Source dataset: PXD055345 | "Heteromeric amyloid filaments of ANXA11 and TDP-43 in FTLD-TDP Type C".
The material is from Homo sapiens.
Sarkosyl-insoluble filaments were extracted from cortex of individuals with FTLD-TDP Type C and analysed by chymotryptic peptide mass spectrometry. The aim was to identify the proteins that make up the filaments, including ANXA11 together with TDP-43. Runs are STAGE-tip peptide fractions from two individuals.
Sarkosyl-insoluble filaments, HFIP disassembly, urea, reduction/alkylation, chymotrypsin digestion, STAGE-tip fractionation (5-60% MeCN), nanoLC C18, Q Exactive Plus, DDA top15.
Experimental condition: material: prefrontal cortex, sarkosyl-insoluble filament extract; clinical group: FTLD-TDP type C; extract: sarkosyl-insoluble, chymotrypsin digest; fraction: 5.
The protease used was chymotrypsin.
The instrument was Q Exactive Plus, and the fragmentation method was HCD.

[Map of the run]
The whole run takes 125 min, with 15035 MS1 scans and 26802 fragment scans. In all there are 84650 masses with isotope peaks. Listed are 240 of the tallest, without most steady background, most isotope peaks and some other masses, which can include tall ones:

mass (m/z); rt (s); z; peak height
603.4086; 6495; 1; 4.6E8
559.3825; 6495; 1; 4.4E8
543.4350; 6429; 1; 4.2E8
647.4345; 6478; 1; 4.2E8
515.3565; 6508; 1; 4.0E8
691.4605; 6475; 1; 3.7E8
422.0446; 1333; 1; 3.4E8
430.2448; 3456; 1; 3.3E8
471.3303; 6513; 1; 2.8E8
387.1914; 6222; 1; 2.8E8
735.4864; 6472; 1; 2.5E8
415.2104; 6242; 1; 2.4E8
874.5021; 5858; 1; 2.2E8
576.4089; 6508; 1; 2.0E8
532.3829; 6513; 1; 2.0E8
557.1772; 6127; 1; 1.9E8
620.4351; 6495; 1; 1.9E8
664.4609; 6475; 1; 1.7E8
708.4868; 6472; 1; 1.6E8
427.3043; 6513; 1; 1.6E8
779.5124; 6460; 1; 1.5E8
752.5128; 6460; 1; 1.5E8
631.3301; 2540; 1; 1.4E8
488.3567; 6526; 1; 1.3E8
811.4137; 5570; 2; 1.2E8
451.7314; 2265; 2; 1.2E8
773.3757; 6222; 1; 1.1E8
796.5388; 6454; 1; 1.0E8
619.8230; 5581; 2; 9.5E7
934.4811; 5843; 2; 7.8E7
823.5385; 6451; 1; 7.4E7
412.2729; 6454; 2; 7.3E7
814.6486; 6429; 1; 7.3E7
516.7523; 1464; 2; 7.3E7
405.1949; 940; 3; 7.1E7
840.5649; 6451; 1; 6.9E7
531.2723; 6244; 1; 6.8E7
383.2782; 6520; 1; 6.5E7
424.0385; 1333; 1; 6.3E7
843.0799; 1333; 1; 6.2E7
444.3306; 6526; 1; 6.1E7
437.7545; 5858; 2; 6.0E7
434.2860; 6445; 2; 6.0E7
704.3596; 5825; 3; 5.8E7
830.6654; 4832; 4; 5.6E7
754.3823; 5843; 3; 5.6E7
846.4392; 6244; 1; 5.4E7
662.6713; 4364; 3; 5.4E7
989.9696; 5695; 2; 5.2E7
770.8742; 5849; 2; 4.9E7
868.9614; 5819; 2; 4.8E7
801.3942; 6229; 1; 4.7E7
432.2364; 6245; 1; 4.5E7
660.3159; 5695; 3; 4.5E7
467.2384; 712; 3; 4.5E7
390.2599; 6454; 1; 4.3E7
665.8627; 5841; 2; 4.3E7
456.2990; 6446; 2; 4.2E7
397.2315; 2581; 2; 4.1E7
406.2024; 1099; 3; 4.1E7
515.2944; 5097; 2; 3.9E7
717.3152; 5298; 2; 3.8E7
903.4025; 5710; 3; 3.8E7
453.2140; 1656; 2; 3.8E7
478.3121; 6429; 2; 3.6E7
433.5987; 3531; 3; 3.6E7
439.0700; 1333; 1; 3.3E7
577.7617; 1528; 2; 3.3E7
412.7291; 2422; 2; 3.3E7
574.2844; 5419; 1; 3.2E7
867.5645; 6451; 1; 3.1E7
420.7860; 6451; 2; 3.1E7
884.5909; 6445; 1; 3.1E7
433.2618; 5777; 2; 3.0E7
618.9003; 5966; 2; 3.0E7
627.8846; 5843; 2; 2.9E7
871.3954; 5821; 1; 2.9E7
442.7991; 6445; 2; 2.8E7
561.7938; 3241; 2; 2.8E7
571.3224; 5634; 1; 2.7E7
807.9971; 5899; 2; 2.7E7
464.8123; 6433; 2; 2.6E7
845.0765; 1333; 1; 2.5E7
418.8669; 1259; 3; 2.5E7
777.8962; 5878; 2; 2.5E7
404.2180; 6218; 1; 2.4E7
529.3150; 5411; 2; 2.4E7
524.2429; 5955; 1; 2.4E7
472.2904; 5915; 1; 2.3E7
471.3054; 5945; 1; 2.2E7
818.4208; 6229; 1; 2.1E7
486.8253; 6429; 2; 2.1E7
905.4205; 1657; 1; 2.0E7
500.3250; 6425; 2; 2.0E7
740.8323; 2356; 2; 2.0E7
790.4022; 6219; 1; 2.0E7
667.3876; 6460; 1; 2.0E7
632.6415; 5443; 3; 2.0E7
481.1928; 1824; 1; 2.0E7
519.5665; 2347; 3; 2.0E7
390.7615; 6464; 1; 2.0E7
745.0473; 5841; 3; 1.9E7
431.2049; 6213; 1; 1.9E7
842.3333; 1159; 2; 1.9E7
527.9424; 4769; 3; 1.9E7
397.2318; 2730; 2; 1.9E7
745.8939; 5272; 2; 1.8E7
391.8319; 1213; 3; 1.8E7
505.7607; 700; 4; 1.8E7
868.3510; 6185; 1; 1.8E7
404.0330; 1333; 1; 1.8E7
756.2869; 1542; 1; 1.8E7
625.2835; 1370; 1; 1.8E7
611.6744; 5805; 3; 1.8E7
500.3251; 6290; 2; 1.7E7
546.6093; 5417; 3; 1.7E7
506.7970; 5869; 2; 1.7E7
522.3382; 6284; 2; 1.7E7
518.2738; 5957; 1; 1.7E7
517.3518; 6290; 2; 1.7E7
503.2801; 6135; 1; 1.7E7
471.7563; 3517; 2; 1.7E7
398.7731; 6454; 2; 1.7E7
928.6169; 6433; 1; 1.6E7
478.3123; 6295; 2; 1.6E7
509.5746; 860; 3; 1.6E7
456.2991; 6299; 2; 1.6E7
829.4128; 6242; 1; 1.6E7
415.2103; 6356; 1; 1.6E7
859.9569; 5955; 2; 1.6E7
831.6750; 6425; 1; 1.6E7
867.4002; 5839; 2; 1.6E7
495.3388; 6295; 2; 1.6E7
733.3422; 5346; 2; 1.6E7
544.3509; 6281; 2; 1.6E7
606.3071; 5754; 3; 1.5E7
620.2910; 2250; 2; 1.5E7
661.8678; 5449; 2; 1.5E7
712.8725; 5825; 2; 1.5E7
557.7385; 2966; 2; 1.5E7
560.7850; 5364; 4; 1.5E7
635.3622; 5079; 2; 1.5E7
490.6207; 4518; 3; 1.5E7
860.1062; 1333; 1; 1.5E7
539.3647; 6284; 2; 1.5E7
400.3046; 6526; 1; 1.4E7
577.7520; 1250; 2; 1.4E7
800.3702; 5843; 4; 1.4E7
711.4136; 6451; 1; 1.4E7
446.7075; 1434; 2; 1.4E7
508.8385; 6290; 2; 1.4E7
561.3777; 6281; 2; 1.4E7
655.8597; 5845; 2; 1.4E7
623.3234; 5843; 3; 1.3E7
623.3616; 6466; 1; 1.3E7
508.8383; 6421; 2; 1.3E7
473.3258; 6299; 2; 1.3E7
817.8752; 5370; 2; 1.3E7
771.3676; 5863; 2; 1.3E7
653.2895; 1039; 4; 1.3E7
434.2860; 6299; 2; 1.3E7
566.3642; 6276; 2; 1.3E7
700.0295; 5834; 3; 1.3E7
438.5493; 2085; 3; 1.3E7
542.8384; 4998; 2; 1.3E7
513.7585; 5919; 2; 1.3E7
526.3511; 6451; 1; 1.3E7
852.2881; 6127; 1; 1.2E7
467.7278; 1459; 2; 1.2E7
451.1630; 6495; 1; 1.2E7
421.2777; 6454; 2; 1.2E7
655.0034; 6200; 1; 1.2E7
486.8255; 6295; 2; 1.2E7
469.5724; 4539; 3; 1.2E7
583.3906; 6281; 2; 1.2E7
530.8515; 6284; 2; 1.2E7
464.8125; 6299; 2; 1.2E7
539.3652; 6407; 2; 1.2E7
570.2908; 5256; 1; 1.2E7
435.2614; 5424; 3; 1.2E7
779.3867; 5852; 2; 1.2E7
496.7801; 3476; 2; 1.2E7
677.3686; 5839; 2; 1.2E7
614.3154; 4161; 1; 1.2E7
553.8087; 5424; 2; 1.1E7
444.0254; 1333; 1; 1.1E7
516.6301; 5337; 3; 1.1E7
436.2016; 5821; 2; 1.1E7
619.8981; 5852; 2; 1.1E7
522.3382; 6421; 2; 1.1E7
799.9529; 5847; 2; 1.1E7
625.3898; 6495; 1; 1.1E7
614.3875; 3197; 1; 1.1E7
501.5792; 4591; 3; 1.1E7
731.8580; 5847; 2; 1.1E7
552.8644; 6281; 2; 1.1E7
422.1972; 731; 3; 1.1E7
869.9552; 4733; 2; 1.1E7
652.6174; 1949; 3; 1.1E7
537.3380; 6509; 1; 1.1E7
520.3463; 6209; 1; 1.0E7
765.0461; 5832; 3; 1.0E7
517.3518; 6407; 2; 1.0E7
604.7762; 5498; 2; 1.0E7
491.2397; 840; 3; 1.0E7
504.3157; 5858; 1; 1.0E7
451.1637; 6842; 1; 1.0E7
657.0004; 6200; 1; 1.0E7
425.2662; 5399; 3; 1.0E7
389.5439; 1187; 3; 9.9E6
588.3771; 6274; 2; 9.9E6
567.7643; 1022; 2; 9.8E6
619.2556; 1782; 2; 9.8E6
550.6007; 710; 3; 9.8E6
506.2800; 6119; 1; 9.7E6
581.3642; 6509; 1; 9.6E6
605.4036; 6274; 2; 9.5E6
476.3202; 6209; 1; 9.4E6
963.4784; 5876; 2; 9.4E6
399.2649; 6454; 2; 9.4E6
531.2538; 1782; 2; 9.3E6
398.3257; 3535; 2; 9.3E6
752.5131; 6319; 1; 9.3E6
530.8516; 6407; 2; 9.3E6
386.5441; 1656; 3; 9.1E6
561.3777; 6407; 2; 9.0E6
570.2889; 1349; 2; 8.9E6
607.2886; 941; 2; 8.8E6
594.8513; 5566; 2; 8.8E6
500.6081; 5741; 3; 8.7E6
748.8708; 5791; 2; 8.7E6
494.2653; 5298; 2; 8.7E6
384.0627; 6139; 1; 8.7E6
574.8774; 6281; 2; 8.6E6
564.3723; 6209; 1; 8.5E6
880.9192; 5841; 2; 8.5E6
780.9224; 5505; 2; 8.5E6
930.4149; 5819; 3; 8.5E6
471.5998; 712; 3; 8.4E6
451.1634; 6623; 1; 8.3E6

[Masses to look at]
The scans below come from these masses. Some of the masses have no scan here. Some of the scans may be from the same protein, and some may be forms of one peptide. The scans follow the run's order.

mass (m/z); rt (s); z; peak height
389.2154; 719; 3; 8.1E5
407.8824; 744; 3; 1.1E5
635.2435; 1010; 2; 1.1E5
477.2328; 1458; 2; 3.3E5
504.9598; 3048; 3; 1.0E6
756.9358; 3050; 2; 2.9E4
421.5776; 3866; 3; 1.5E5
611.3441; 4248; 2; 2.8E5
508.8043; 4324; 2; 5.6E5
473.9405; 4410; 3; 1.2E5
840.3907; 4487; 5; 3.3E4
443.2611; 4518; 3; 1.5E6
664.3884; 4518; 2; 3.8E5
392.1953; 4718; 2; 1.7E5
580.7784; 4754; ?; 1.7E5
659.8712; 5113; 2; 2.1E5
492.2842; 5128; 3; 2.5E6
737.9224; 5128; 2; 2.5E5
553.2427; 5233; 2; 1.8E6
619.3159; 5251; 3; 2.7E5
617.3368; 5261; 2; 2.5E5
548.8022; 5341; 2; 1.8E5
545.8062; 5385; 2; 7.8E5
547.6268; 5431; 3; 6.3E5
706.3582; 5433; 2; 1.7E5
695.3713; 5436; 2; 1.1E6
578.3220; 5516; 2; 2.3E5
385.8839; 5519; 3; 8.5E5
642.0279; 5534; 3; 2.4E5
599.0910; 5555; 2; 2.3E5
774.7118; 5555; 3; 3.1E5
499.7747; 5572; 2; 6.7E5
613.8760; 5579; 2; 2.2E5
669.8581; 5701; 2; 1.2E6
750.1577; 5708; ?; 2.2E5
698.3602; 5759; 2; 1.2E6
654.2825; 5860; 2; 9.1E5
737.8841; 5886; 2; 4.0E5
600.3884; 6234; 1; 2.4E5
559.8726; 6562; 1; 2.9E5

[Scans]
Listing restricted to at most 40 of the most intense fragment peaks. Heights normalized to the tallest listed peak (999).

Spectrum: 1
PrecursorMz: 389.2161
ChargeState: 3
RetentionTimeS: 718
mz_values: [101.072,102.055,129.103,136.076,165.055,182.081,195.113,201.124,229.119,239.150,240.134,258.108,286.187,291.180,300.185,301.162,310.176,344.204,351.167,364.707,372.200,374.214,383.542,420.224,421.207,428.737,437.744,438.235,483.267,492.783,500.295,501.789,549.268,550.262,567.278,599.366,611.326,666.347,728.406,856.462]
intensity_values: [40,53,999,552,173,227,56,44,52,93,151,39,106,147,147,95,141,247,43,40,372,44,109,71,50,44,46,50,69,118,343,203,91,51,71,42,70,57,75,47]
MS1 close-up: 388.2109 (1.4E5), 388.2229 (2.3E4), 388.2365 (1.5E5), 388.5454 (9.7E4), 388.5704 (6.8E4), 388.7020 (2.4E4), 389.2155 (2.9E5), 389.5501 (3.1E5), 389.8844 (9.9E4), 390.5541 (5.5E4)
Best hit: RSGAKVEQKY
Est. probability: 0.99
Other candidates: nothing close
Explained peaks: {"136.076": "immonium Y", "372.200": "b4+", "500.295": "b5+", "344.204": "a4+", "182.081": "y1+", "300.185": "b6++", "291.180": "b6-H2O++", "310.176": "y2+", "492.783": "b9++", "383.542": "precursor-NH3+++", "301.162": "b3+", "549.268": "y4-H2O+", "728.406": "b7+", "567.278": "y4+", "420.224": "b8-NH3++", "483.267": "b5-NH3+", "666.347": "y5+", "102.055": "immonium E", "229.119": "internal VE", "438.235": "y3+", "421.207": "y3-NH3+", "856.462": "b8+", "201.124": "internal VE-CO", "428.737": "b8++", "599.366": "b6+", "101.072": "immonium Q", "364.707": "b7++", "258.108": "internal EQ"}

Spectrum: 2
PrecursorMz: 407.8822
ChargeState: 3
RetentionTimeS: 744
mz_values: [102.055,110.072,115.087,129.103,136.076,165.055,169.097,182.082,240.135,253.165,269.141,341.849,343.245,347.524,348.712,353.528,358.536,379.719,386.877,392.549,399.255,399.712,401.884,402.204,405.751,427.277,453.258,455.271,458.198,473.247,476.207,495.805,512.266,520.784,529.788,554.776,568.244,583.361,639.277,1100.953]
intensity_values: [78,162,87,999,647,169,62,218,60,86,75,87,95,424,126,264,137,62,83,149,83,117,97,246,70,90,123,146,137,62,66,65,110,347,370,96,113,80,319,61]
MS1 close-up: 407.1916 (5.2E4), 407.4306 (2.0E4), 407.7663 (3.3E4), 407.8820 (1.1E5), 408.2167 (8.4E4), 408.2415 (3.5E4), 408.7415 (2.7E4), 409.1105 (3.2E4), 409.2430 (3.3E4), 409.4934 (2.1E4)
Best hit: IRANKARDDY
Est. probability: 0.50
Other candidates: LRANKARDDY, 0.50
Mass alone cannot separate the I and L versions.
Explained peaks (best match): {"136.076": "immonium Y", "520.784": "b9++", "639.277": "y5+", "402.204": "precursor-NH3+++", "182.082": "y1+", "455.271": "b4+", "458.198": "internal ARDD", "568.244": "y4+", "512.266": "b9-NH3++", "401.884": "precursor-H2O+++", "554.776": "y9++", "427.277": "a4+", "253.165": "b2-NH3+", "583.361": "b5+", "405.751": "b7++"}

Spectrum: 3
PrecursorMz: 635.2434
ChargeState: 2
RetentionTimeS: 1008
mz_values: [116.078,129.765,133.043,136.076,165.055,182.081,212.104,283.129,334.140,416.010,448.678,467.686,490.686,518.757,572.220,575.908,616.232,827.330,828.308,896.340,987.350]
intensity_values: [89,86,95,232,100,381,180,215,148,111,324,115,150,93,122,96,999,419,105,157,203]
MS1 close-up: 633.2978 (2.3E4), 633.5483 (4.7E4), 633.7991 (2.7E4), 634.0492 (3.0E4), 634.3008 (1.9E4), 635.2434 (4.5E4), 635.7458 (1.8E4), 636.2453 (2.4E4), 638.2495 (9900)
Best hit: RDDNDPNC[+57.0215]TY
Est. probability: 0.90
Other candidates: nothing close
Explained peaks: {"616.232": "b5+", "827.330": "b7+", "182.081": "y1+", "136.076": "immonium Y", "283.129": "y2+", "987.350": "b8+", "212.104": "internal PN", "133.043": "immonium C(cam)"}

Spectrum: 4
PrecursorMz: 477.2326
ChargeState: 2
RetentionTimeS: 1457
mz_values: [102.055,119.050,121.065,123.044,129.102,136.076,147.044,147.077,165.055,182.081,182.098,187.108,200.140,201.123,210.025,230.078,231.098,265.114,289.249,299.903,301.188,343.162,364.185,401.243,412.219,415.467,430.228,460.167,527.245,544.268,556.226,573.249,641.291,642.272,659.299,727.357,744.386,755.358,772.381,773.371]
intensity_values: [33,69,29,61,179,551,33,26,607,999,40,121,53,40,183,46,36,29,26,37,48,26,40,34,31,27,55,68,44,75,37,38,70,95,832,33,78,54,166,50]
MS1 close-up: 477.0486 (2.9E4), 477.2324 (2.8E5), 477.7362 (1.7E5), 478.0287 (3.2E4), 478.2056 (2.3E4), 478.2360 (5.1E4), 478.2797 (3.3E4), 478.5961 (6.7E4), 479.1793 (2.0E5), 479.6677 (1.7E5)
Best hit: KATENDIY
Est. probability: 0.99
Other candidates: nothing close
Explained peaks: {"182.081": "y1+", "659.299": "b6+", "136.076": "immonium Y", "772.381": "b7+", "642.272": "b6-NH3+", "744.386": "a7+", "544.268": "b5+", "641.291": "b6-H2O+", "460.167": "internal TEND", "430.228": "b4+", "755.358": "b7-NH3+", "200.140": "b2+", "301.188": "b3+", "230.078": "internal ND", "527.245": "b5-NH3+", "231.098": "internal TE", "102.055": "immonium E", "412.219": "b4-H2O+", "343.162": "internal NDI"}

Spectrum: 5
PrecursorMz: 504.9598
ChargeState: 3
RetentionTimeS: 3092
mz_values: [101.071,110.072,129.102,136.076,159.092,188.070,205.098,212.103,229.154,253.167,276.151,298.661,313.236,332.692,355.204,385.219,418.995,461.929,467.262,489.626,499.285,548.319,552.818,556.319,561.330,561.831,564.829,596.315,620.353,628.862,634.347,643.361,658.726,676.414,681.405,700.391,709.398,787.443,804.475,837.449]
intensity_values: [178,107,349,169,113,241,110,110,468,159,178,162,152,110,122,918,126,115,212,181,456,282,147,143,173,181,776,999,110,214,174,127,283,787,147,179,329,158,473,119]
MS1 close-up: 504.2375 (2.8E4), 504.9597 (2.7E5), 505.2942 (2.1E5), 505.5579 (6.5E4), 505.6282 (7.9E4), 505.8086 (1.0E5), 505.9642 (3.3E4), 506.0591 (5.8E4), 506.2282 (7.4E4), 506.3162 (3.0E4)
Best hit: LRDPNLQKRYPL
Est. probability: 0.99
Other candidates: nothing close
Explained peaks: {"596.315": "b5+", "385.219": "b3+", "676.414": "y5+", "564.829": "y9++", "804.475": "y6+", "229.154": "y2+", "499.285": "precursor-NH3+++", "709.398": "b6+", "548.319": "y4+", "467.262": "y11+++", "561.831": "b9++ iso1", "700.391": "y11++", "101.071": "immonium Q", "634.347": "b10-NH3++", "561.330": "b9++", "136.076": "immonium Y", "298.661": "b5++", "253.167": "b2-NH3+", "787.443": "y6-NH3+", "552.818": "b9-NH3++", "681.405": "a6+", "556.319": "y9-NH3++", "355.204": "b6++", "837.449": "b7+", "212.103": "internal PN"}

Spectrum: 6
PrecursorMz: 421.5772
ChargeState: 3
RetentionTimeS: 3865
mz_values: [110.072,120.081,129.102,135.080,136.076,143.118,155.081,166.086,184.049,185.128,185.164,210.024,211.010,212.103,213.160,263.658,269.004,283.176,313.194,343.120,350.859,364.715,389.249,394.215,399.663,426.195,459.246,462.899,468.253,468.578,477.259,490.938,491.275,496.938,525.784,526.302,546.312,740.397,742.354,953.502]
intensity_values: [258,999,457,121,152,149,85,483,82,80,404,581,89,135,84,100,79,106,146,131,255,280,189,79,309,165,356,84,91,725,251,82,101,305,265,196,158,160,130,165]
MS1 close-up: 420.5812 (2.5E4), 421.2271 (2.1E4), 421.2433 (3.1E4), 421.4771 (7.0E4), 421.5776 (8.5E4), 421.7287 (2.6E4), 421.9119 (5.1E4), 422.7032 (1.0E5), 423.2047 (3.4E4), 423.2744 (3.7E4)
Best hit: VLPGGVDVHTRL
Est. probability: 0.99
Other candidates: nothing close
Explained peaks: {"185.164": "a2+", "525.784": "y10++", "110.072": "immonium H", "350.859": "y10+++", "477.259": "y9++", "526.302": "y4+", "389.249": "y3+", "953.502": "y9+", "426.195": "internal PGGVD", "740.397": "y6+", "313.194": "y5++", "212.103": "internal PGG", "263.658": "y4++", "468.253": "y9-H2O++", "213.160": "b2+"}

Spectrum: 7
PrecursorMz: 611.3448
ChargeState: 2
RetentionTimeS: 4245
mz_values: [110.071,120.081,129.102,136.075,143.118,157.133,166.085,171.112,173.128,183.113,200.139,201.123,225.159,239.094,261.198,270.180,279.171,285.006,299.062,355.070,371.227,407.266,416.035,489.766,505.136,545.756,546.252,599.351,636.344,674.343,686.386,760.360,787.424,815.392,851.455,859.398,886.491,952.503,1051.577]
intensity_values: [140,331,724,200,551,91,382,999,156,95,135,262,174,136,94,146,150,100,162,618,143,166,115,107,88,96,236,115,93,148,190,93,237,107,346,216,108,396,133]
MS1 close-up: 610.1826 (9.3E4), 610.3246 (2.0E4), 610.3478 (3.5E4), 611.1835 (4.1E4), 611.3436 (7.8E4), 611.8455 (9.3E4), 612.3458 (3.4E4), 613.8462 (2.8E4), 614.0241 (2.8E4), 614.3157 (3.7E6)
Best hit: VAVTSTNAAKIF
Est. probability: 0.99
Other candidates: nothing close
Explained peaks: {"171.112": "b2+", "143.118": "a2+", "952.503": "y9+", "166.085": "y1+", "851.455": "y8+", "120.081": "immonium F", "201.123": "internal VT", "407.266": "y3+", "173.128": "internal VT-CO", "279.171": "y2+", "270.180": "b3+", "371.227": "b4+", "200.139": "internal AK", "1051.577": "y10+", "183.113": "internal VT-H2O"}

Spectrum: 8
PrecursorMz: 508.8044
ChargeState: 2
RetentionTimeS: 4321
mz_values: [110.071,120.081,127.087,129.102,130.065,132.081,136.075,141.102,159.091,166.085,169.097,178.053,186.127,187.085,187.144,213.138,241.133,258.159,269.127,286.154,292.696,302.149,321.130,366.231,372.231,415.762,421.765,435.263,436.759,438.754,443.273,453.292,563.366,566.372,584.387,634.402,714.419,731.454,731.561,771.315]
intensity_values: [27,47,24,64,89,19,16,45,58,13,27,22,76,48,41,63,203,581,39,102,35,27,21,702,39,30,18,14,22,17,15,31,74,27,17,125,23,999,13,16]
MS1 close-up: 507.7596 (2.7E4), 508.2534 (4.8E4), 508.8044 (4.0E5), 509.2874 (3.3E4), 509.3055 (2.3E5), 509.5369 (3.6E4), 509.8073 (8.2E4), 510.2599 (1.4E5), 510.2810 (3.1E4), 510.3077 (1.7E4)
Best hit: WVPAKRLF
Est. probability: 0.99
Other candidates: nothing close
Explained peaks: {"731.454": "y6+", "366.231": "y6++", "258.159": "a2+", "634.402": "y5+", "286.154": "b2+", "563.366": "y4+", "159.091": "immonium W", "120.081": "immonium F", "141.102": "internal PA-CO", "453.292": "internal PAKR", "415.762": "y7++", "169.097": "internal PA", "566.372": "internal PAKRL", "714.419": "y6-NH3+", "166.085": "y1+"}

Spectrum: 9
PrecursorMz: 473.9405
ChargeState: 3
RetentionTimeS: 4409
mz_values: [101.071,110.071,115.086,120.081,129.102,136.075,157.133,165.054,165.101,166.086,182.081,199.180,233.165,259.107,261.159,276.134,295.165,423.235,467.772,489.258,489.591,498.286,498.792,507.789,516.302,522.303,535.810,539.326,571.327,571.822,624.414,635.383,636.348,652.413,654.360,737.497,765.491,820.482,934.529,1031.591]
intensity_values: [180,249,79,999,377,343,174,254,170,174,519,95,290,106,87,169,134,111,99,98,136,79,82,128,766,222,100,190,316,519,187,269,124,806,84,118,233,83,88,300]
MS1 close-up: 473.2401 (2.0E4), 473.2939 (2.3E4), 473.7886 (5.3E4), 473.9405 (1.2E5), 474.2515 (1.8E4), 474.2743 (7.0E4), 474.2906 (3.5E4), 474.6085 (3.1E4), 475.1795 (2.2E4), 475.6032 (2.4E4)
Best hit: IFQPNGKIVTRF
Est. probability: 0.99
Other candidates: nothing close
Explained peaks: {"120.081": "immonium F", "516.302": "y9++", "571.822": "y10-NH3++", "571.327": "y10-H2O++", "1031.591": "y9+", "233.165": "a2+", "635.383": "y5+", "522.303": "y4+", "101.071": "immonium Q", "166.086": "y1+", "276.134": "internal FQ", "507.789": "y9-NH3++", "423.235": "y3+", "467.772": "y8++", "934.529": "y8+", "261.159": "b2+"}

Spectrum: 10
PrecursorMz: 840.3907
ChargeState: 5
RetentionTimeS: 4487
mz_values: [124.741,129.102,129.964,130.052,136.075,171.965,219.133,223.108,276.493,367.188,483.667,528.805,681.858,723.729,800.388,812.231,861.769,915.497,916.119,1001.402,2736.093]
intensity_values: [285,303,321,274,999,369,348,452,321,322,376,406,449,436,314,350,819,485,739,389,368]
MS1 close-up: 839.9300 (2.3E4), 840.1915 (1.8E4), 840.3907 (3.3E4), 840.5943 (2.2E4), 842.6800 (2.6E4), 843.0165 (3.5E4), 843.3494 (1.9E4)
Best hit: unassigned

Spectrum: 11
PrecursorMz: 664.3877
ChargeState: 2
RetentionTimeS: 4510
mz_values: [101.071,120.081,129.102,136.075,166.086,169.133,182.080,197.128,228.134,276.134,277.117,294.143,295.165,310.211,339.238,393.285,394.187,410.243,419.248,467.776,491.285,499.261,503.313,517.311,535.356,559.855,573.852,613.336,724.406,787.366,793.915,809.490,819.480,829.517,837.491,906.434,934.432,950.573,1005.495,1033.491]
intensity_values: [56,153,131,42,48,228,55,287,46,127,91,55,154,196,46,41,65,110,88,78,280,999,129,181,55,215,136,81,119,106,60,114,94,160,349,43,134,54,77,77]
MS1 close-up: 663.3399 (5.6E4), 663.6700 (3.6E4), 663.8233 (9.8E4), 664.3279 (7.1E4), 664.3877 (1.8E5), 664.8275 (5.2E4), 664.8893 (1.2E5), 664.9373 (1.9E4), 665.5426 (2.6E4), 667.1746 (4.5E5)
Best hit: VRAGDPKLPVLY
Est. probability: 0.99
Other candidates: nothing close
Explained peaks: {"499.261": "b5+", "837.491": "b8+", "197.128": "internal PV", "491.285": "y4+", "169.133": "internal PV-CO", "310.211": "internal LPV", "517.311": "b10++", "829.517": "y7+", "295.165": "y2+", "573.852": "b11++", "724.406": "b7+", "410.243": "b8-H2O++", "819.480": "b8-H2O+", "419.248": "b8++", "467.776": "b9++", "182.080": "y1+", "535.356": "internal PKLPV", "339.238": "internal PKL", "136.075": "immonium Y"}

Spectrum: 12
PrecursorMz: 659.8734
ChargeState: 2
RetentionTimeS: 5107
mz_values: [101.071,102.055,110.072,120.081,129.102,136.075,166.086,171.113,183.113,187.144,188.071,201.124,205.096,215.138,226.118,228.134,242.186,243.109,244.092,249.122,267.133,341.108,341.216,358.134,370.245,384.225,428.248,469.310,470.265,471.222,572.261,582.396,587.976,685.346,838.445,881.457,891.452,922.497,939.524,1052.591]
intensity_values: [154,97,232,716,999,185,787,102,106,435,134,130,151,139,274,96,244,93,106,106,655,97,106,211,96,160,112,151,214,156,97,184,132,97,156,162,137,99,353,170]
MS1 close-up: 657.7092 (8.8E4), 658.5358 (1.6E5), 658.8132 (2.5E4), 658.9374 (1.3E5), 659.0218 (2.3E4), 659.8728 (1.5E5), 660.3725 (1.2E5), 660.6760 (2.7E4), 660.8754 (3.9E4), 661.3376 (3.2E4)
Best hit: IKQVLNQDLTF
Est. probability: 0.99
Other candidates: nothing close
Explained peaks: {"166.086": "y1+", "120.081": "immonium F", "267.133": "y2+", "187.144": "internal LT-CO", "939.524": "b8+", "242.186": "b2+", "470.265": "b8++", "358.134": "internal NQD", "582.396": "b5+", "471.222": "internal LNQD", "101.071": "immonium Q", "469.310": "b4+", "215.138": "internal LT", "244.092": "internal QD", "249.122": "y2-H2O+", "341.216": "internal QVL", "922.497": "b8-NH3+", "228.134": "internal QV", "370.245": "b3+", "243.109": "internal NQ"}

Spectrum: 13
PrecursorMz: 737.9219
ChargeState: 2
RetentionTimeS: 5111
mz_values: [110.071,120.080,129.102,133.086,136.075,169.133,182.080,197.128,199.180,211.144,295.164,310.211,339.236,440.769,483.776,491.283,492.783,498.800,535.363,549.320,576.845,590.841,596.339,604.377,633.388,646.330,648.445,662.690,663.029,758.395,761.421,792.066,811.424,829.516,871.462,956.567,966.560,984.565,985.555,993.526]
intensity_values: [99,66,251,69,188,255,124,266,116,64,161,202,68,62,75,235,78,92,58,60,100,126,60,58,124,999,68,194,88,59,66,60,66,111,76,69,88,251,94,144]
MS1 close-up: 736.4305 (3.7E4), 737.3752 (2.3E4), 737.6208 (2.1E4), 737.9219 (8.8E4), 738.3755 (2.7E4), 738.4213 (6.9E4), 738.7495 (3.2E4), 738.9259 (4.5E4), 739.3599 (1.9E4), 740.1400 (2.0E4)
Against scan 11, the neutral mass is about 147.07 Da heavier. Shared peaks include that scan's y1+, y2+, y4+ and y7+. Shifted by that mass, divided by the ion's charge: that scan's b5+ to 646.330 (b6+ here), b7+ to 871.462 (b8+ here), b8+ to 984.565 (b9+ here), b8++ to 492.783 (b9++ here), b10++ to 590.841 (b11++ here).
Best hit: FVRAGDPKLPVLY
Est. probability: 0.90
Other candidates: nothing close
Explained peaks: {"646.330": "b6+", "197.128": "internal PV", "169.133": "internal PV-CO", "984.565": "b9+", "491.283": "y4+", "310.211": "internal LPV", "136.075": "immonium Y", "295.164": "y2+", "590.841": "b11++", "182.080": "y1+", "829.516": "y7+", "966.560": "b9-H2O+", "492.783": "b9++", "871.462": "b8+", "483.776": "b9-H2O++", "956.567": "a9+", "648.445": "internal PKLPVL", "339.236": "internal PKL", "120.080": "immonium F", "211.144": "internal LP", "604.377": "y5+"}

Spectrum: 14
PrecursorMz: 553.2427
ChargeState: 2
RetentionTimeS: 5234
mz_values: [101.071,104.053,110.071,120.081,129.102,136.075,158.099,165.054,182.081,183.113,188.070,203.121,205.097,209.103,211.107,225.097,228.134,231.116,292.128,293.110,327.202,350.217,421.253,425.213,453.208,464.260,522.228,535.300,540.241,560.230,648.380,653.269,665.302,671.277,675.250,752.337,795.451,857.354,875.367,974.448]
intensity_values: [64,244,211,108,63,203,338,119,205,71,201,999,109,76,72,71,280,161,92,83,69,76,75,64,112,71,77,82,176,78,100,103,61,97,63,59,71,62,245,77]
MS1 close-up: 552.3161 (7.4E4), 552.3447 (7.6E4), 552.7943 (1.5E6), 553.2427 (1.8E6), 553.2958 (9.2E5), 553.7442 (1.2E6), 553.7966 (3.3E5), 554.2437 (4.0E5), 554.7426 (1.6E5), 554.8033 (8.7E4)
Best hit: MVSLDHSMW
Est. probability: 0.99
Other candidates: nothing close
Explained peaks: {"203.121": "a2+", "875.367": "y7+", "104.053": "immonium M", "110.071": "immonium H", "231.116": "b2+", "453.208": "internal SLDH", "205.097": "y1+", "560.230": "y4+", "974.448": "y8+", "225.097": "internal HS", "675.250": "y5+", "857.354": "y7-H2O+", "665.302": "b6-H2O+", "752.337": "b7-H2O+"}

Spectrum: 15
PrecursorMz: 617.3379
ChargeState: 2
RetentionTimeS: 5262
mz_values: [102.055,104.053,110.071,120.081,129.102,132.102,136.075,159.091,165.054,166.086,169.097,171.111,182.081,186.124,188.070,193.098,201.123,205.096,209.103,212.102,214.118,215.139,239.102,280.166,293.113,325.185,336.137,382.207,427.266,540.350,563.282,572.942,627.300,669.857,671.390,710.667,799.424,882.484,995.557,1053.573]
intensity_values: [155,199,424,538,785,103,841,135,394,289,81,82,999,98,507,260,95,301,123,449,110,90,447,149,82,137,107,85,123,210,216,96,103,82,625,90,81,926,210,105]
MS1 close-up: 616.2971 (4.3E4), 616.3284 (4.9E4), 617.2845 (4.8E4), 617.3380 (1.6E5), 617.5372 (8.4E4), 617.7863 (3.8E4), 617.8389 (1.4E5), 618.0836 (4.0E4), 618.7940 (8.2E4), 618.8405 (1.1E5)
Best hit: KGQILMPNIGY
Est. probability: 0.99
Other candidates: nothing close
Explained peaks: {"182.081": "y1+", "882.484": "b8+", "136.075": "immonium Y", "671.390": "b6+", "212.102": "internal PN", "239.102": "y2+", "563.282": "y5+", "540.350": "b5+", "104.053": "immonium M", "325.185": "internal PNI", "427.266": "b4+", "186.124": "b2+", "382.207": "internal PNIG", "171.111": "internal IG", "169.097": "b2-NH3+"}

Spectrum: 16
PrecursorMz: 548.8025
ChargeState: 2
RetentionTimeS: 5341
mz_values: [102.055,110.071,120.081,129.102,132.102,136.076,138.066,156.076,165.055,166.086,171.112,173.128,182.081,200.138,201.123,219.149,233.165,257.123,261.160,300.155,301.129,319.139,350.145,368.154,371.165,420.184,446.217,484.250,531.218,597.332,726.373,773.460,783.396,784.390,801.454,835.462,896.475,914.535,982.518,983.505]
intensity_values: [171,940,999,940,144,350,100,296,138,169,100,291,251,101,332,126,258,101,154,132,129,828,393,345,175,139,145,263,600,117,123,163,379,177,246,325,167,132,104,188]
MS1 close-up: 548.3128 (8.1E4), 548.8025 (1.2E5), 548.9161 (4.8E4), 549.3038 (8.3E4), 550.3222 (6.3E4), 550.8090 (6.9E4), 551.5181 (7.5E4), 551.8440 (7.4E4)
Best hit: ISIGEIINTH
Est. probability: 0.99
Other candidates: nothing close
Explained peaks: {"110.071": "immonium H", "783.396": "y7+", "201.123": "b2+", "156.076": "y1+", "173.128": "a2+", "484.250": "y4+", "983.505": "y9+", "371.165": "y3+", "102.055": "immonium E", "896.475": "y8+", "300.155": "internal IGE", "726.373": "y6+", "597.332": "y5+", "257.123": "y2+", "138.066": "y1-H2O+"}

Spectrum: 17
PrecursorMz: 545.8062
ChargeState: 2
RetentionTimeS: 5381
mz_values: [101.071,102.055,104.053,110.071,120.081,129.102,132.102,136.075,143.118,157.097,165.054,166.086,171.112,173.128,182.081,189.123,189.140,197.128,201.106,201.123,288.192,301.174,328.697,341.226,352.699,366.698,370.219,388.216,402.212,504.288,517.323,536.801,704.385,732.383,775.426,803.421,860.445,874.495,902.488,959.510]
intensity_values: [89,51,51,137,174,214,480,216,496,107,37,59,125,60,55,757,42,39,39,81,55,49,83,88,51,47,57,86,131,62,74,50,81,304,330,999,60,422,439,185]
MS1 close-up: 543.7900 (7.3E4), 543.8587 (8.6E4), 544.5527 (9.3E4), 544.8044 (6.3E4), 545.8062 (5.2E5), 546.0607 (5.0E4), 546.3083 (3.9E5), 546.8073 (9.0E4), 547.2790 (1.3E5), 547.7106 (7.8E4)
Best hit: ALRYPMAVGL
Est. probability: 0.99
Other candidates: nothing close
Explained peaks: {"803.421": "b7+", "189.123": "y2+", "132.102": "y1+", "902.488": "b8+", "874.495": "a8+", "775.426": "a7+", "732.383": "b6+", "136.075": "immonium Y", "129.102": "internal VG-CO", "959.510": "b9+", "402.212": "b7++", "171.112": "y2-H2O+", "157.097": "internal VG", "341.226": "b3+", "704.385": "a6+", "504.288": "b4+", "288.192": "y3+", "104.053": "immonium M", "536.801": "precursor-H2O++", "301.174": "b5++", "366.698": "b6++"}

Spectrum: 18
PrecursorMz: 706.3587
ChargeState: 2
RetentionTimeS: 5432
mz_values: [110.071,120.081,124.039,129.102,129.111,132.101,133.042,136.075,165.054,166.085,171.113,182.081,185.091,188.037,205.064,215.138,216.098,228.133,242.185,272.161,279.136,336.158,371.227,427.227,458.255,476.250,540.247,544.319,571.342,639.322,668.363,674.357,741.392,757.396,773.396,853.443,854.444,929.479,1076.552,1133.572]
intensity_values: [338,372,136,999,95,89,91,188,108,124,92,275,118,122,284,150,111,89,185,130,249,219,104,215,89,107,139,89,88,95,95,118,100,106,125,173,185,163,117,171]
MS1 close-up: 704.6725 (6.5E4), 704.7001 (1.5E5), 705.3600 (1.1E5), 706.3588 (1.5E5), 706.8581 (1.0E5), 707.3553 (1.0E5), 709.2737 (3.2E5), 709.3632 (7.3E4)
Best hit: LKESISDVGFGM[+15.9949]L
Est. probability: 0.99
Other candidates: nothing close
Explained peaks: {"120.081": "immonium F", "279.136": "y2+", "336.158": "y3+", "854.444": "b8-H2O+", "242.185": "b2+", "1133.572": "b11+", "929.479": "b9+", "215.138": "y2-CH4SO+", "540.247": "y5+", "272.161": "y3-CH4SO+", "773.396": "b7+", "674.357": "precursor-CH4SO++", "1076.552": "b10+", "476.250": "y5-CH4SO+", "371.227": "b3+", "639.322": "y6+", "132.101": "y1+", "458.255": "b4+", "571.342": "b5+"}

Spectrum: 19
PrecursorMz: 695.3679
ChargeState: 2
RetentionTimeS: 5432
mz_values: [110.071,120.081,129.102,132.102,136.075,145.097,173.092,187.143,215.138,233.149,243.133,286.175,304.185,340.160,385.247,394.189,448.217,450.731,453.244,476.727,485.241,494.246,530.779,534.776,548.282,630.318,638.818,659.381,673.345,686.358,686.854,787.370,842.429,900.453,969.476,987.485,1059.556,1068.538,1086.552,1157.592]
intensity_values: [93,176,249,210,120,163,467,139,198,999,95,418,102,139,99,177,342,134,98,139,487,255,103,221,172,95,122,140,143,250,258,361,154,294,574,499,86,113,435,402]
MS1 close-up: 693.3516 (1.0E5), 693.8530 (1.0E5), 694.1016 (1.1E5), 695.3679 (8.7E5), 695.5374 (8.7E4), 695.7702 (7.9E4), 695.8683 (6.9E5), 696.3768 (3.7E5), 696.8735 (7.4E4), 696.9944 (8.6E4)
Best hit: KGFDPNQLSVATL
Est. probability: 0.99
Other candidates: nothing close
Explained peaks: {"233.149": "y2+", "969.476": "b9-H2O+", "987.485": "b9+", "485.241": "b9-H2O++", "173.092": "internal AT", "1086.552": "b10+", "286.175": "y3-H2O+", "1157.592": "b11+", "787.370": "b7+", "448.217": "b4+", "900.453": "b8+", "686.854": "precursor-NH3++", "494.246": "b9++", "686.358": "precursor-H2O++", "534.776": "b10-H2O++", "132.102": "y1+", "215.138": "y2-H2O+", "394.189": "b7++", "120.081": "immonium F", "145.097": "internal AT-CO", "340.160": "internal PNQ", "450.731": "b8++", "1068.538": "b10-H2O+", "304.185": "y3+", "385.247": "y4-H2O+", "453.244": "internal PNQL"}

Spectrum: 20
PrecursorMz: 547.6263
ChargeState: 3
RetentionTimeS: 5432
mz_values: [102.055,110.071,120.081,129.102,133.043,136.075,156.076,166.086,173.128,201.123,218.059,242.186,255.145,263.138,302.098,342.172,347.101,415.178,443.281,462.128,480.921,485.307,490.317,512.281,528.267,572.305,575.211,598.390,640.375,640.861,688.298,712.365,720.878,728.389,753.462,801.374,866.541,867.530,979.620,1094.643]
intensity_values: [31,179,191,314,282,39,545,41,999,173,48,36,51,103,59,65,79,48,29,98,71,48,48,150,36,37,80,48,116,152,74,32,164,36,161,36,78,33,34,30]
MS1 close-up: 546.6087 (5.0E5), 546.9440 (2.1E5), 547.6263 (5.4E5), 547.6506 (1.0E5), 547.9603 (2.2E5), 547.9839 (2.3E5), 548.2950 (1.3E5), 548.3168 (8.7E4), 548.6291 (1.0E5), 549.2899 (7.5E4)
Best hit: SLC[+57.0215]GEDLIIKGISVH
Est. probability: 0.90
Other candidates: nothing close
Explained peaks: {"173.128": "a2+", "156.076": "y1+", "133.043": "immonium C(cam)", "110.071": "immonium H", "201.123": "b2+", "720.878": "y13++", "753.462": "y7+", "640.861": "y12++", "512.281": "y5+", "640.375": "y6+", "462.128": "internal C[+57.0215]GED", "347.101": "internal C[+57.0215]GE", "866.541": "y8+", "480.921": "y13+++", "342.172": "y3+", "302.098": "internal GED", "255.145": "y2+", "490.317": "y9++", "415.178": "internal GEDL", "218.059": "internal C[+57.0215]G", "242.186": "internal IK", "979.620": "y9+", "712.365": "y13-NH3++", "102.055": "immonium E", "1094.643": "y10+"}

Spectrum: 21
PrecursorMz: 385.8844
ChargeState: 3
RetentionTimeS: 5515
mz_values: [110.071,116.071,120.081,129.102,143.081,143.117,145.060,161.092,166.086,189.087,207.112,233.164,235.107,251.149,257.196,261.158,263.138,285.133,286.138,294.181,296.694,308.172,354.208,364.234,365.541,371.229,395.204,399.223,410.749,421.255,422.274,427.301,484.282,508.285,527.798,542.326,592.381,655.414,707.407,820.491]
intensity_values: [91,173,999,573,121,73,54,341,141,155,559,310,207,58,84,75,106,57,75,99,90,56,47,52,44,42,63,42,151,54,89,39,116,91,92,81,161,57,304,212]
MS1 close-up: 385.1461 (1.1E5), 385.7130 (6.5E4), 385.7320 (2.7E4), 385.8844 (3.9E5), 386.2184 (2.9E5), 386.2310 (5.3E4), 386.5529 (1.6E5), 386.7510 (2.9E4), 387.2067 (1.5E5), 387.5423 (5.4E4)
Best hit: TSFLDGLKKF
Est. probability: 0.99
Other candidates: nothing close
Explained peaks: {"120.081": "immonium F", "207.112": "internal SF-CO", "161.092": "a2+", "233.164": "internal FL-CO", "707.407": "y6+", "820.491": "y7+", "235.107": "internal SF", "592.381": "y5+", "189.087": "b2+", "410.749": "y7++", "166.086": "y1+", "484.282": "y8++", "294.181": "y2+", "527.798": "y9++", "296.694": "y5++", "422.274": "y3+", "257.196": "internal KK", "286.138": "internal LDG", "261.158": "internal FL", "354.208": "y6++", "399.223": "internal LDGL", "427.301": "internal GLKK"}

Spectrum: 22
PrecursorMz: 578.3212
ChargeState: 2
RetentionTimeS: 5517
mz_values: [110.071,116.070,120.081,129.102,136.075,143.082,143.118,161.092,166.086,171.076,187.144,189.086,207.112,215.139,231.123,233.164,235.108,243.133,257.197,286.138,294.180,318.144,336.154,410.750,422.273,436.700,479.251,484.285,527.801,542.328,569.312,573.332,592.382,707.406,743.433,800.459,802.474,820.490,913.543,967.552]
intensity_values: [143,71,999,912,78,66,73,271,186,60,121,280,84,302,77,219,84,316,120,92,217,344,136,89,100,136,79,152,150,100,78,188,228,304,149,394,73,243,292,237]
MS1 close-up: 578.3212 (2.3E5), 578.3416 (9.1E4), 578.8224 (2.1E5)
Same neutral mass as scan 21, in a different charge state and at about the same time. The peaks in common include that scan's y2+, y3+, y5+, y6+, y7+, y7++, y8++ and y9++.
Best hit: TSFLDGLKKF
Est. probability: 0.99
Other candidates: nothing close
Explained peaks: {"120.081": "immonium F", "318.144": "b3-H2O+", "707.406": "y6+", "189.086": "b2+", "161.092": "a2+", "820.490": "y7+", "967.552": "y8+", "592.382": "y5+", "294.180": "y2+", "166.086": "y1+", "484.285": "y8++", "527.801": "y9++", "336.154": "b3+", "257.197": "internal KK", "422.273": "y3+", "286.138": "internal LDG", "410.750": "y7++", "207.112": "internal SF-CO", "235.108": "internal SF", "569.312": "precursor-H2O++", "802.474": "y7-H2O+", "171.076": "b2-H2O+"}

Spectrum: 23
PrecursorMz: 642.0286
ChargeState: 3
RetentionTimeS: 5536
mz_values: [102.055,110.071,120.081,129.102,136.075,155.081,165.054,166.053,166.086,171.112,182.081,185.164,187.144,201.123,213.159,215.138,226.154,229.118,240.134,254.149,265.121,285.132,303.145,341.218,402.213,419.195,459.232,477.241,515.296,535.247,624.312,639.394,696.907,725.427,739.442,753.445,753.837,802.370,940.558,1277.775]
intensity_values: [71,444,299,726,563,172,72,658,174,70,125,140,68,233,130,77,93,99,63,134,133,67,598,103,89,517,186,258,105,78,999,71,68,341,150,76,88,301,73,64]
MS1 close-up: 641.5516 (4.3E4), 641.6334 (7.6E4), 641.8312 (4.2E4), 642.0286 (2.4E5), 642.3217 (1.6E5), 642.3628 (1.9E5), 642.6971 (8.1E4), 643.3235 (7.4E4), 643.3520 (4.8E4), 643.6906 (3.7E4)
Best hit: IVQIRDPKTLLPMPGVM[+15.9949]
Est. probability: 0.90
Other candidates: nothing close
Explained peaks: {"166.053": "y1+", "419.195": "y4+", "725.427": "b6+", "201.123": "y2-CH4SO+", "185.164": "a2+", "254.149": "internal PGV", "265.121": "y2+", "213.159": "b2+", "341.218": "b3+", "753.445": "b13++", "639.394": "b11++", "102.055": "y1-CH4SO+"}

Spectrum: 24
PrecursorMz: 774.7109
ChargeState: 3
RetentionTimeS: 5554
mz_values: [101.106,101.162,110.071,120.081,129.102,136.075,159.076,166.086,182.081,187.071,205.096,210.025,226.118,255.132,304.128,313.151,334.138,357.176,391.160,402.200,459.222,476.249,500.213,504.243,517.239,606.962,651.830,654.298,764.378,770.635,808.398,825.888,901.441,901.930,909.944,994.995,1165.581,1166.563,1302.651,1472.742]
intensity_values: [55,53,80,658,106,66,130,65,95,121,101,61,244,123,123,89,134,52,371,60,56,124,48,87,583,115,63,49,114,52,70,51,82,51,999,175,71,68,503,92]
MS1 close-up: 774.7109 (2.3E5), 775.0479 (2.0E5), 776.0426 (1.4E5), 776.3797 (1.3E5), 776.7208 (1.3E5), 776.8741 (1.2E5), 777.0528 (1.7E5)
Best hit: DAFGLPAENAAVERNLHPQSW
Est. probability: 0.90
Other candidates: nothing close
Explained peaks: {"909.944": "y16++", "120.081": "immonium F", "517.239": "y4+", "391.160": "b4+", "226.118": "internal PQ", "994.995": "y18++", "334.138": "b3+", "159.076": "a2+", "476.249": "a5+", "187.071": "b2+", "205.096": "y1+", "313.151": "internal PQS", "504.243": "b5+", "110.071": "immonium H", "1166.563": "y9+", "654.298": "y5+", "500.213": "y4-NH3+"}

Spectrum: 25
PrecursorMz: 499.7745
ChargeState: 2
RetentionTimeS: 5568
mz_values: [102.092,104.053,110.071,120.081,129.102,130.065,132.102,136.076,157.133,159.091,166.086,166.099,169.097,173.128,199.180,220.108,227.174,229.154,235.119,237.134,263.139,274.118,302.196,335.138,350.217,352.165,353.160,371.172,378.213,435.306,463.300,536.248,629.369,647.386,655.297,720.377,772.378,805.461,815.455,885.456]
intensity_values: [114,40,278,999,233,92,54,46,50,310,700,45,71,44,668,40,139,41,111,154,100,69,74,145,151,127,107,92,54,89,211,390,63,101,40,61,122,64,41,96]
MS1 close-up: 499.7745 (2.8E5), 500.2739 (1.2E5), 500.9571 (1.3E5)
Best hit: IIVHPSWF
Est. probability: 0.99
Other candidates: nothing close
Explained peaks: {"120.081": "immonium F", "166.086": "y1+", "199.180": "a2+", "536.248": "y4+", "159.091": "immonium W", "110.071": "immonium H", "463.300": "b4+", "237.134": "internal VH", "350.217": "internal IVH", "227.174": "b2+", "352.165": "y2+", "772.378": "y6+", "235.119": "internal HP", "353.160": "internal PSW-H2O", "647.386": "b6+", "885.456": "y7+", "371.172": "internal PSW", "435.306": "a4+", "274.118": "internal SW", "629.369": "b6-H2O+", "815.455": "b7-H2O+", "655.297": "y5-H2O+"}

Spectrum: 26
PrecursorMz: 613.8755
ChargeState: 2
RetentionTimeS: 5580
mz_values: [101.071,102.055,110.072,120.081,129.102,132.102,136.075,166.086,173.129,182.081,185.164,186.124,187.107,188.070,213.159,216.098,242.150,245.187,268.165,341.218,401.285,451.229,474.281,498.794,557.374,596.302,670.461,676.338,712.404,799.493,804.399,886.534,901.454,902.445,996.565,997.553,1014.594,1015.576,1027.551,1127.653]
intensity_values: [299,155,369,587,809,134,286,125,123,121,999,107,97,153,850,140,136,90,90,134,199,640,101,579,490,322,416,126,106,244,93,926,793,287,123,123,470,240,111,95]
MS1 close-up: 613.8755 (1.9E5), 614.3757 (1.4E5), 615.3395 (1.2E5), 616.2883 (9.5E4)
Best hit: VLQSELGVRLL
Est. probability: 0.99
Other candidates: nothing close
Explained peaks: {"185.164": "a2+", "886.534": "y8+", "213.159": "b2+", "498.794": "y9-H2O++", "557.374": "y5+", "1014.594": "y9+", "670.461": "y6+", "101.071": "immonium Q", "799.493": "y7+", "401.285": "y3+", "102.055": "immonium E", "216.098": "internal QS", "242.150": "internal LQ", "132.102": "y1+", "341.218": "b3+", "245.187": "y2+"}

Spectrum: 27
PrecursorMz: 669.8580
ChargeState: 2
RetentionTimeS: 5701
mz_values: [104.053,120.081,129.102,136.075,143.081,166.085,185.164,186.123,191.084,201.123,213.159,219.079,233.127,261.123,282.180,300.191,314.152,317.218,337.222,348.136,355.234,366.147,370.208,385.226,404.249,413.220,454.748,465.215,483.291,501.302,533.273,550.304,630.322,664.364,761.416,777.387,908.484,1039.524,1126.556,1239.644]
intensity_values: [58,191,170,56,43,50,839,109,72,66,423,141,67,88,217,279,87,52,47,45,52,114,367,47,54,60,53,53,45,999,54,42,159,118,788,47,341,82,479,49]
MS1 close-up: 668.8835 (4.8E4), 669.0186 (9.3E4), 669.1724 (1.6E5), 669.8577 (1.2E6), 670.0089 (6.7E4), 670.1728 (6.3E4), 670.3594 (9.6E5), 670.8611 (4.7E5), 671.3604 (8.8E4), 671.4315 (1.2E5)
Best hit: VLSMFPYPSGKL
Est. probability: 0.99
Other candidates: nothing close
Explained peaks: {"501.302": "y5+", "185.164": "a2+", "761.416": "y7+", "1126.556": "y10+", "213.159": "b2+", "370.208": "internal PSGK", "908.484": "y8+", "300.191": "b3+", "282.180": "b3-H2O+", "120.081": "immonium F", "630.322": "internal PYPSGK", "219.079": "internal SM", "664.364": "y6+", "366.147": "internal SMF", "186.123": "internal GK", "261.123": "internal PY", "1039.524": "y9+", "191.084": "internal SM-CO", "233.127": "internal PY-CO", "201.123": "internal LS", "413.220": "b4-H2O+", "104.053": "immonium M", "136.075": "immonium Y", "404.249": "y4+", "454.748": "y8++", "317.218": "y3+", "1239.644": "y11+", "483.291": "y5-H2O+", "348.136": "internal SMF-H2O"}

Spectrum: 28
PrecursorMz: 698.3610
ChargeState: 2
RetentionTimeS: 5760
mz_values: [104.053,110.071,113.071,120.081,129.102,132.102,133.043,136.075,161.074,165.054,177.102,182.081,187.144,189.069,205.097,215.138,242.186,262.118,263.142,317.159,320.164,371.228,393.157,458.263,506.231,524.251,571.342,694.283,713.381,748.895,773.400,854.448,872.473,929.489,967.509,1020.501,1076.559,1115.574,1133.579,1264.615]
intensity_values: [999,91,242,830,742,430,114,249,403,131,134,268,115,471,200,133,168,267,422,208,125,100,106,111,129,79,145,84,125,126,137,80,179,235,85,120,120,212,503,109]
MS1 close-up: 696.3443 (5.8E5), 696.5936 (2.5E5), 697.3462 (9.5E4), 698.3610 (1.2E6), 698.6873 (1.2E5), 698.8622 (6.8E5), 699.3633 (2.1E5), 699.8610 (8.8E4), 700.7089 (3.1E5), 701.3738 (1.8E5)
Against scan 18, this peptide measures about 16.00 Da lighter. Shared peaks include scan 18's b3+, b4+, b5+, b7+, b9+, b10+, b11+ and y1+. Shifted by that mass: scan 18's y2+ to 263.142, y3+ to 320.164, y5+ to 524.251.
Best hit: LKESISDVGFGML
Est. probability: 0.99
Other candidates: nothing close
Explained peaks: {"104.053": "immonium M", "120.081": "immonium F", "1133.579": "b11+", "189.069": "internal GM", "132.102": "y1+", "263.142": "y2+", "161.074": "internal GM-CO", "262.118": "internal GFG", "929.489": "b9+", "1115.574": "b11-H2O+", "205.097": "internal GF", "872.473": "b8+", "242.186": "b2+", "571.342": "b5+", "773.400": "b7+", "177.102": "internal GF-CO", "320.164": "y3+", "1076.559": "b10+", "458.263": "b4+", "1264.615": "b12+", "393.157": "internal GFGM", "371.228": "b3+", "524.251": "y5+"}

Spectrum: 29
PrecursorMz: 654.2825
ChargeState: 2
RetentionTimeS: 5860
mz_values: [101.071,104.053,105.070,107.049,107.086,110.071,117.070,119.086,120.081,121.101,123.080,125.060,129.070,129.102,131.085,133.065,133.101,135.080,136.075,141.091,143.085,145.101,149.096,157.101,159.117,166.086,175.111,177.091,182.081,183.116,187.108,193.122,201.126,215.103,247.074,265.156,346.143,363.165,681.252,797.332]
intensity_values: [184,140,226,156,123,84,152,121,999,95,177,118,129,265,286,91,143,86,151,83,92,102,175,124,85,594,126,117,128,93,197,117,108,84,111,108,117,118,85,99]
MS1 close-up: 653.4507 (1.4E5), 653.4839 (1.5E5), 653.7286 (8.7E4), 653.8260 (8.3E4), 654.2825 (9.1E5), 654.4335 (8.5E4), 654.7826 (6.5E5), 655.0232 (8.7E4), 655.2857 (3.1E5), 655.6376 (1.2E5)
Best hit: FSQYGDVMDVF
Est. probability: 0.90
Other candidates: nothing close
Explained peaks: {"120.081": "immonium F", "166.086": "y1+", "101.071": "immonium Q", "136.075": "immonium Y", "104.053": "immonium M", "363.165": "b3+", "346.143": "b3-NH3+", "265.156": "y2+", "797.332": "b7+", "681.252": "b6-NH3+"}

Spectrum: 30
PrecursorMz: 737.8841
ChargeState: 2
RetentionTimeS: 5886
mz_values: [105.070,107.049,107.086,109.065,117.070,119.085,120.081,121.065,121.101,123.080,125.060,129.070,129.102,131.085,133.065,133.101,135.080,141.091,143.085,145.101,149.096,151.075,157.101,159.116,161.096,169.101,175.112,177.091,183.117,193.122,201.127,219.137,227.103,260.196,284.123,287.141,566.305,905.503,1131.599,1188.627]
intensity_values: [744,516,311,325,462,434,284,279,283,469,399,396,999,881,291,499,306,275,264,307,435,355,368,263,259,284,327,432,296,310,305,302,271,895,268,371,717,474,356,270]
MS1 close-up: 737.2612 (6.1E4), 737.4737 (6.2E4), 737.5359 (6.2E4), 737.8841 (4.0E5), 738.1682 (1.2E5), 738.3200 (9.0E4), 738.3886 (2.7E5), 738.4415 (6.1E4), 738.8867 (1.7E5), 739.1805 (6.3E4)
Best hit: [+42.0106]-MLGPEGGEGFVVKL
Est. probability: 0.90
Other candidates: nothing close
Explained peaks: {"260.196": "y2+", "566.305": "y11++", "905.503": "y9+", "287.141": "b2+", "1131.599": "y11+", "120.081": "immonium F", "1188.627": "y12+", "284.123": "internal GPE"}

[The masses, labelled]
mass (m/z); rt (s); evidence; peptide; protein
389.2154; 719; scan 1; RSGAKVEQKY; LARS2
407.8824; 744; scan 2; IRANKARDDY (I or L uncertain); IQGAP1 (or a close relative)
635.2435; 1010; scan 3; RDDNDPNC[+57.0215]TY; ACOX3
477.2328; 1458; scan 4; KATENDIY; HNRNPF
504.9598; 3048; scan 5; LRDPNLQKRYPL; ACOT8
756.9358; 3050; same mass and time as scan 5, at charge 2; LRDPNLQKRYPL; ACOT8
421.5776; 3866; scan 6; VLPGGVDVHTRL; DPYSL4
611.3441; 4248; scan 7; VAVTSTNAAKIF; DPYSL4 (or a close relative)
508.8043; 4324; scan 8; WVPAKRLF; ACOT8
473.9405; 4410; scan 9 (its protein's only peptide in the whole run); IFQPNGKIVTRF; TRIM2 (rests on one peptide)
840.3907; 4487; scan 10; unknown; -
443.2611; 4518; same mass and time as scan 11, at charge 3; VRAGDPKLPVLY; ACOT8
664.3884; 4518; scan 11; VRAGDPKLPVLY; ACOT8
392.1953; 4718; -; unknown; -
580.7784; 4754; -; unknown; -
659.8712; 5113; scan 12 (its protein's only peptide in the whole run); IKQVLNQDLTF; LYPLAL1 (rests on one peptide)
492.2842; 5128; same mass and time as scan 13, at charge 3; FVRAGDPKLPVLY; ACOT8
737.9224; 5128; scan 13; FVRAGDPKLPVLY; ACOT8
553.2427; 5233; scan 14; MVSLDHSMW; ACOT8
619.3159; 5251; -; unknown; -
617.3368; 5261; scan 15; KGQILMPNIGY; RPL32
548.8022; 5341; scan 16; ISIGEIINTH; IQGAP1
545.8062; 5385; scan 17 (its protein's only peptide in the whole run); ALRYPMAVGL; RPL36 (rests on one peptide)
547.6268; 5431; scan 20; SLC[+57.0215]GEDLIIKGISVH; -
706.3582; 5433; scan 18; LKESISDVGFGM[+15.9949]L; AGPS
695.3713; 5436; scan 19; KGFDPNQLSVATL; AGPS
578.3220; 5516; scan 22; TSFLDGLKKF; AGPS
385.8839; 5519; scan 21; TSFLDGLKKF; AGPS
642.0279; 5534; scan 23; IVQIRDPKTLLPMPGVM[+15.9949]; ACOX3
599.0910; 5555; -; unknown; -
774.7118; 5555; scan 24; DAFGLPAENAAVERNLHPQSW; LARS2
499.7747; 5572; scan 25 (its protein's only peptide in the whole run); IIVHPSWF; PRUNE2 (or a close relative) (rests on one peptide)
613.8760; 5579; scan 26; VLQSELGVRLL; LARS2
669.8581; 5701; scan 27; VLSMFPYPSGKL; LARS2
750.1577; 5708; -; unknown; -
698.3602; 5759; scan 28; LKESISDVGFGML; AGPS
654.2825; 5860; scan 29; FSQYGDVMDVF; TARDBP
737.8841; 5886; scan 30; [+42.0106]-MLGPEGGEGFVVKL; HNRNPF
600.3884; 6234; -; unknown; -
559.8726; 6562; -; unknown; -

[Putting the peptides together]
- Scans 1, 24, 26 and 27: 4 peptides of Leucine--tRNA ligase, mitochondrial (LARS2, Q15031). These scans cover residues 86-97, 129-149, 228-237 and 870-880 of its 903 residues.
- Scans 2 and 16: 2 peptides of Ras GTPase-activating-like protein IQGAP1 (IQGAP1, P46940). These scans cover residues 846-855 and 1297-1306 of its 1657 residues. 1 of the peptides could also come from a close relative.
- Scans 3 and 23: 2 peptides of Peroxisomal acyl-coenzyme A oxidase 3 (ACOX3, O15254). These scans cover residues 227-243 and 441-450 of its 700 residues.
- Scans 4 and 30: 2 peptides of Heterogeneous nuclear ribonucleoprotein F (HNRNPF, P52597). These scans cover residues 2-15 and 299-306 of its 415 residues.
- Scans 5, 8, 11, 13 and 14: 5 peptides of Acyl-coenzyme A thioesterase 8 (ACOT8, O14734). These scans cover residues 48-55, 84-96, 162-173 and 252-260 of its 319 residues.
- Scans 6 and 7: 2 peptides of Dihydropyrimidinase-related protein 4 (DPYSL4, O14531). These scans cover residues 65-76 and 381-392 of its 572 residues. 1 of the peptides could also come from a close relative.
- Scans 18, 19, 21, 22 and 28: 3 peptides of Alkyldihydroxyacetonephosphate synthase, peroxisomal (AGPS, O00116). These scans cover residues 441-450, 456-468 and 627-639 of its 658 residues.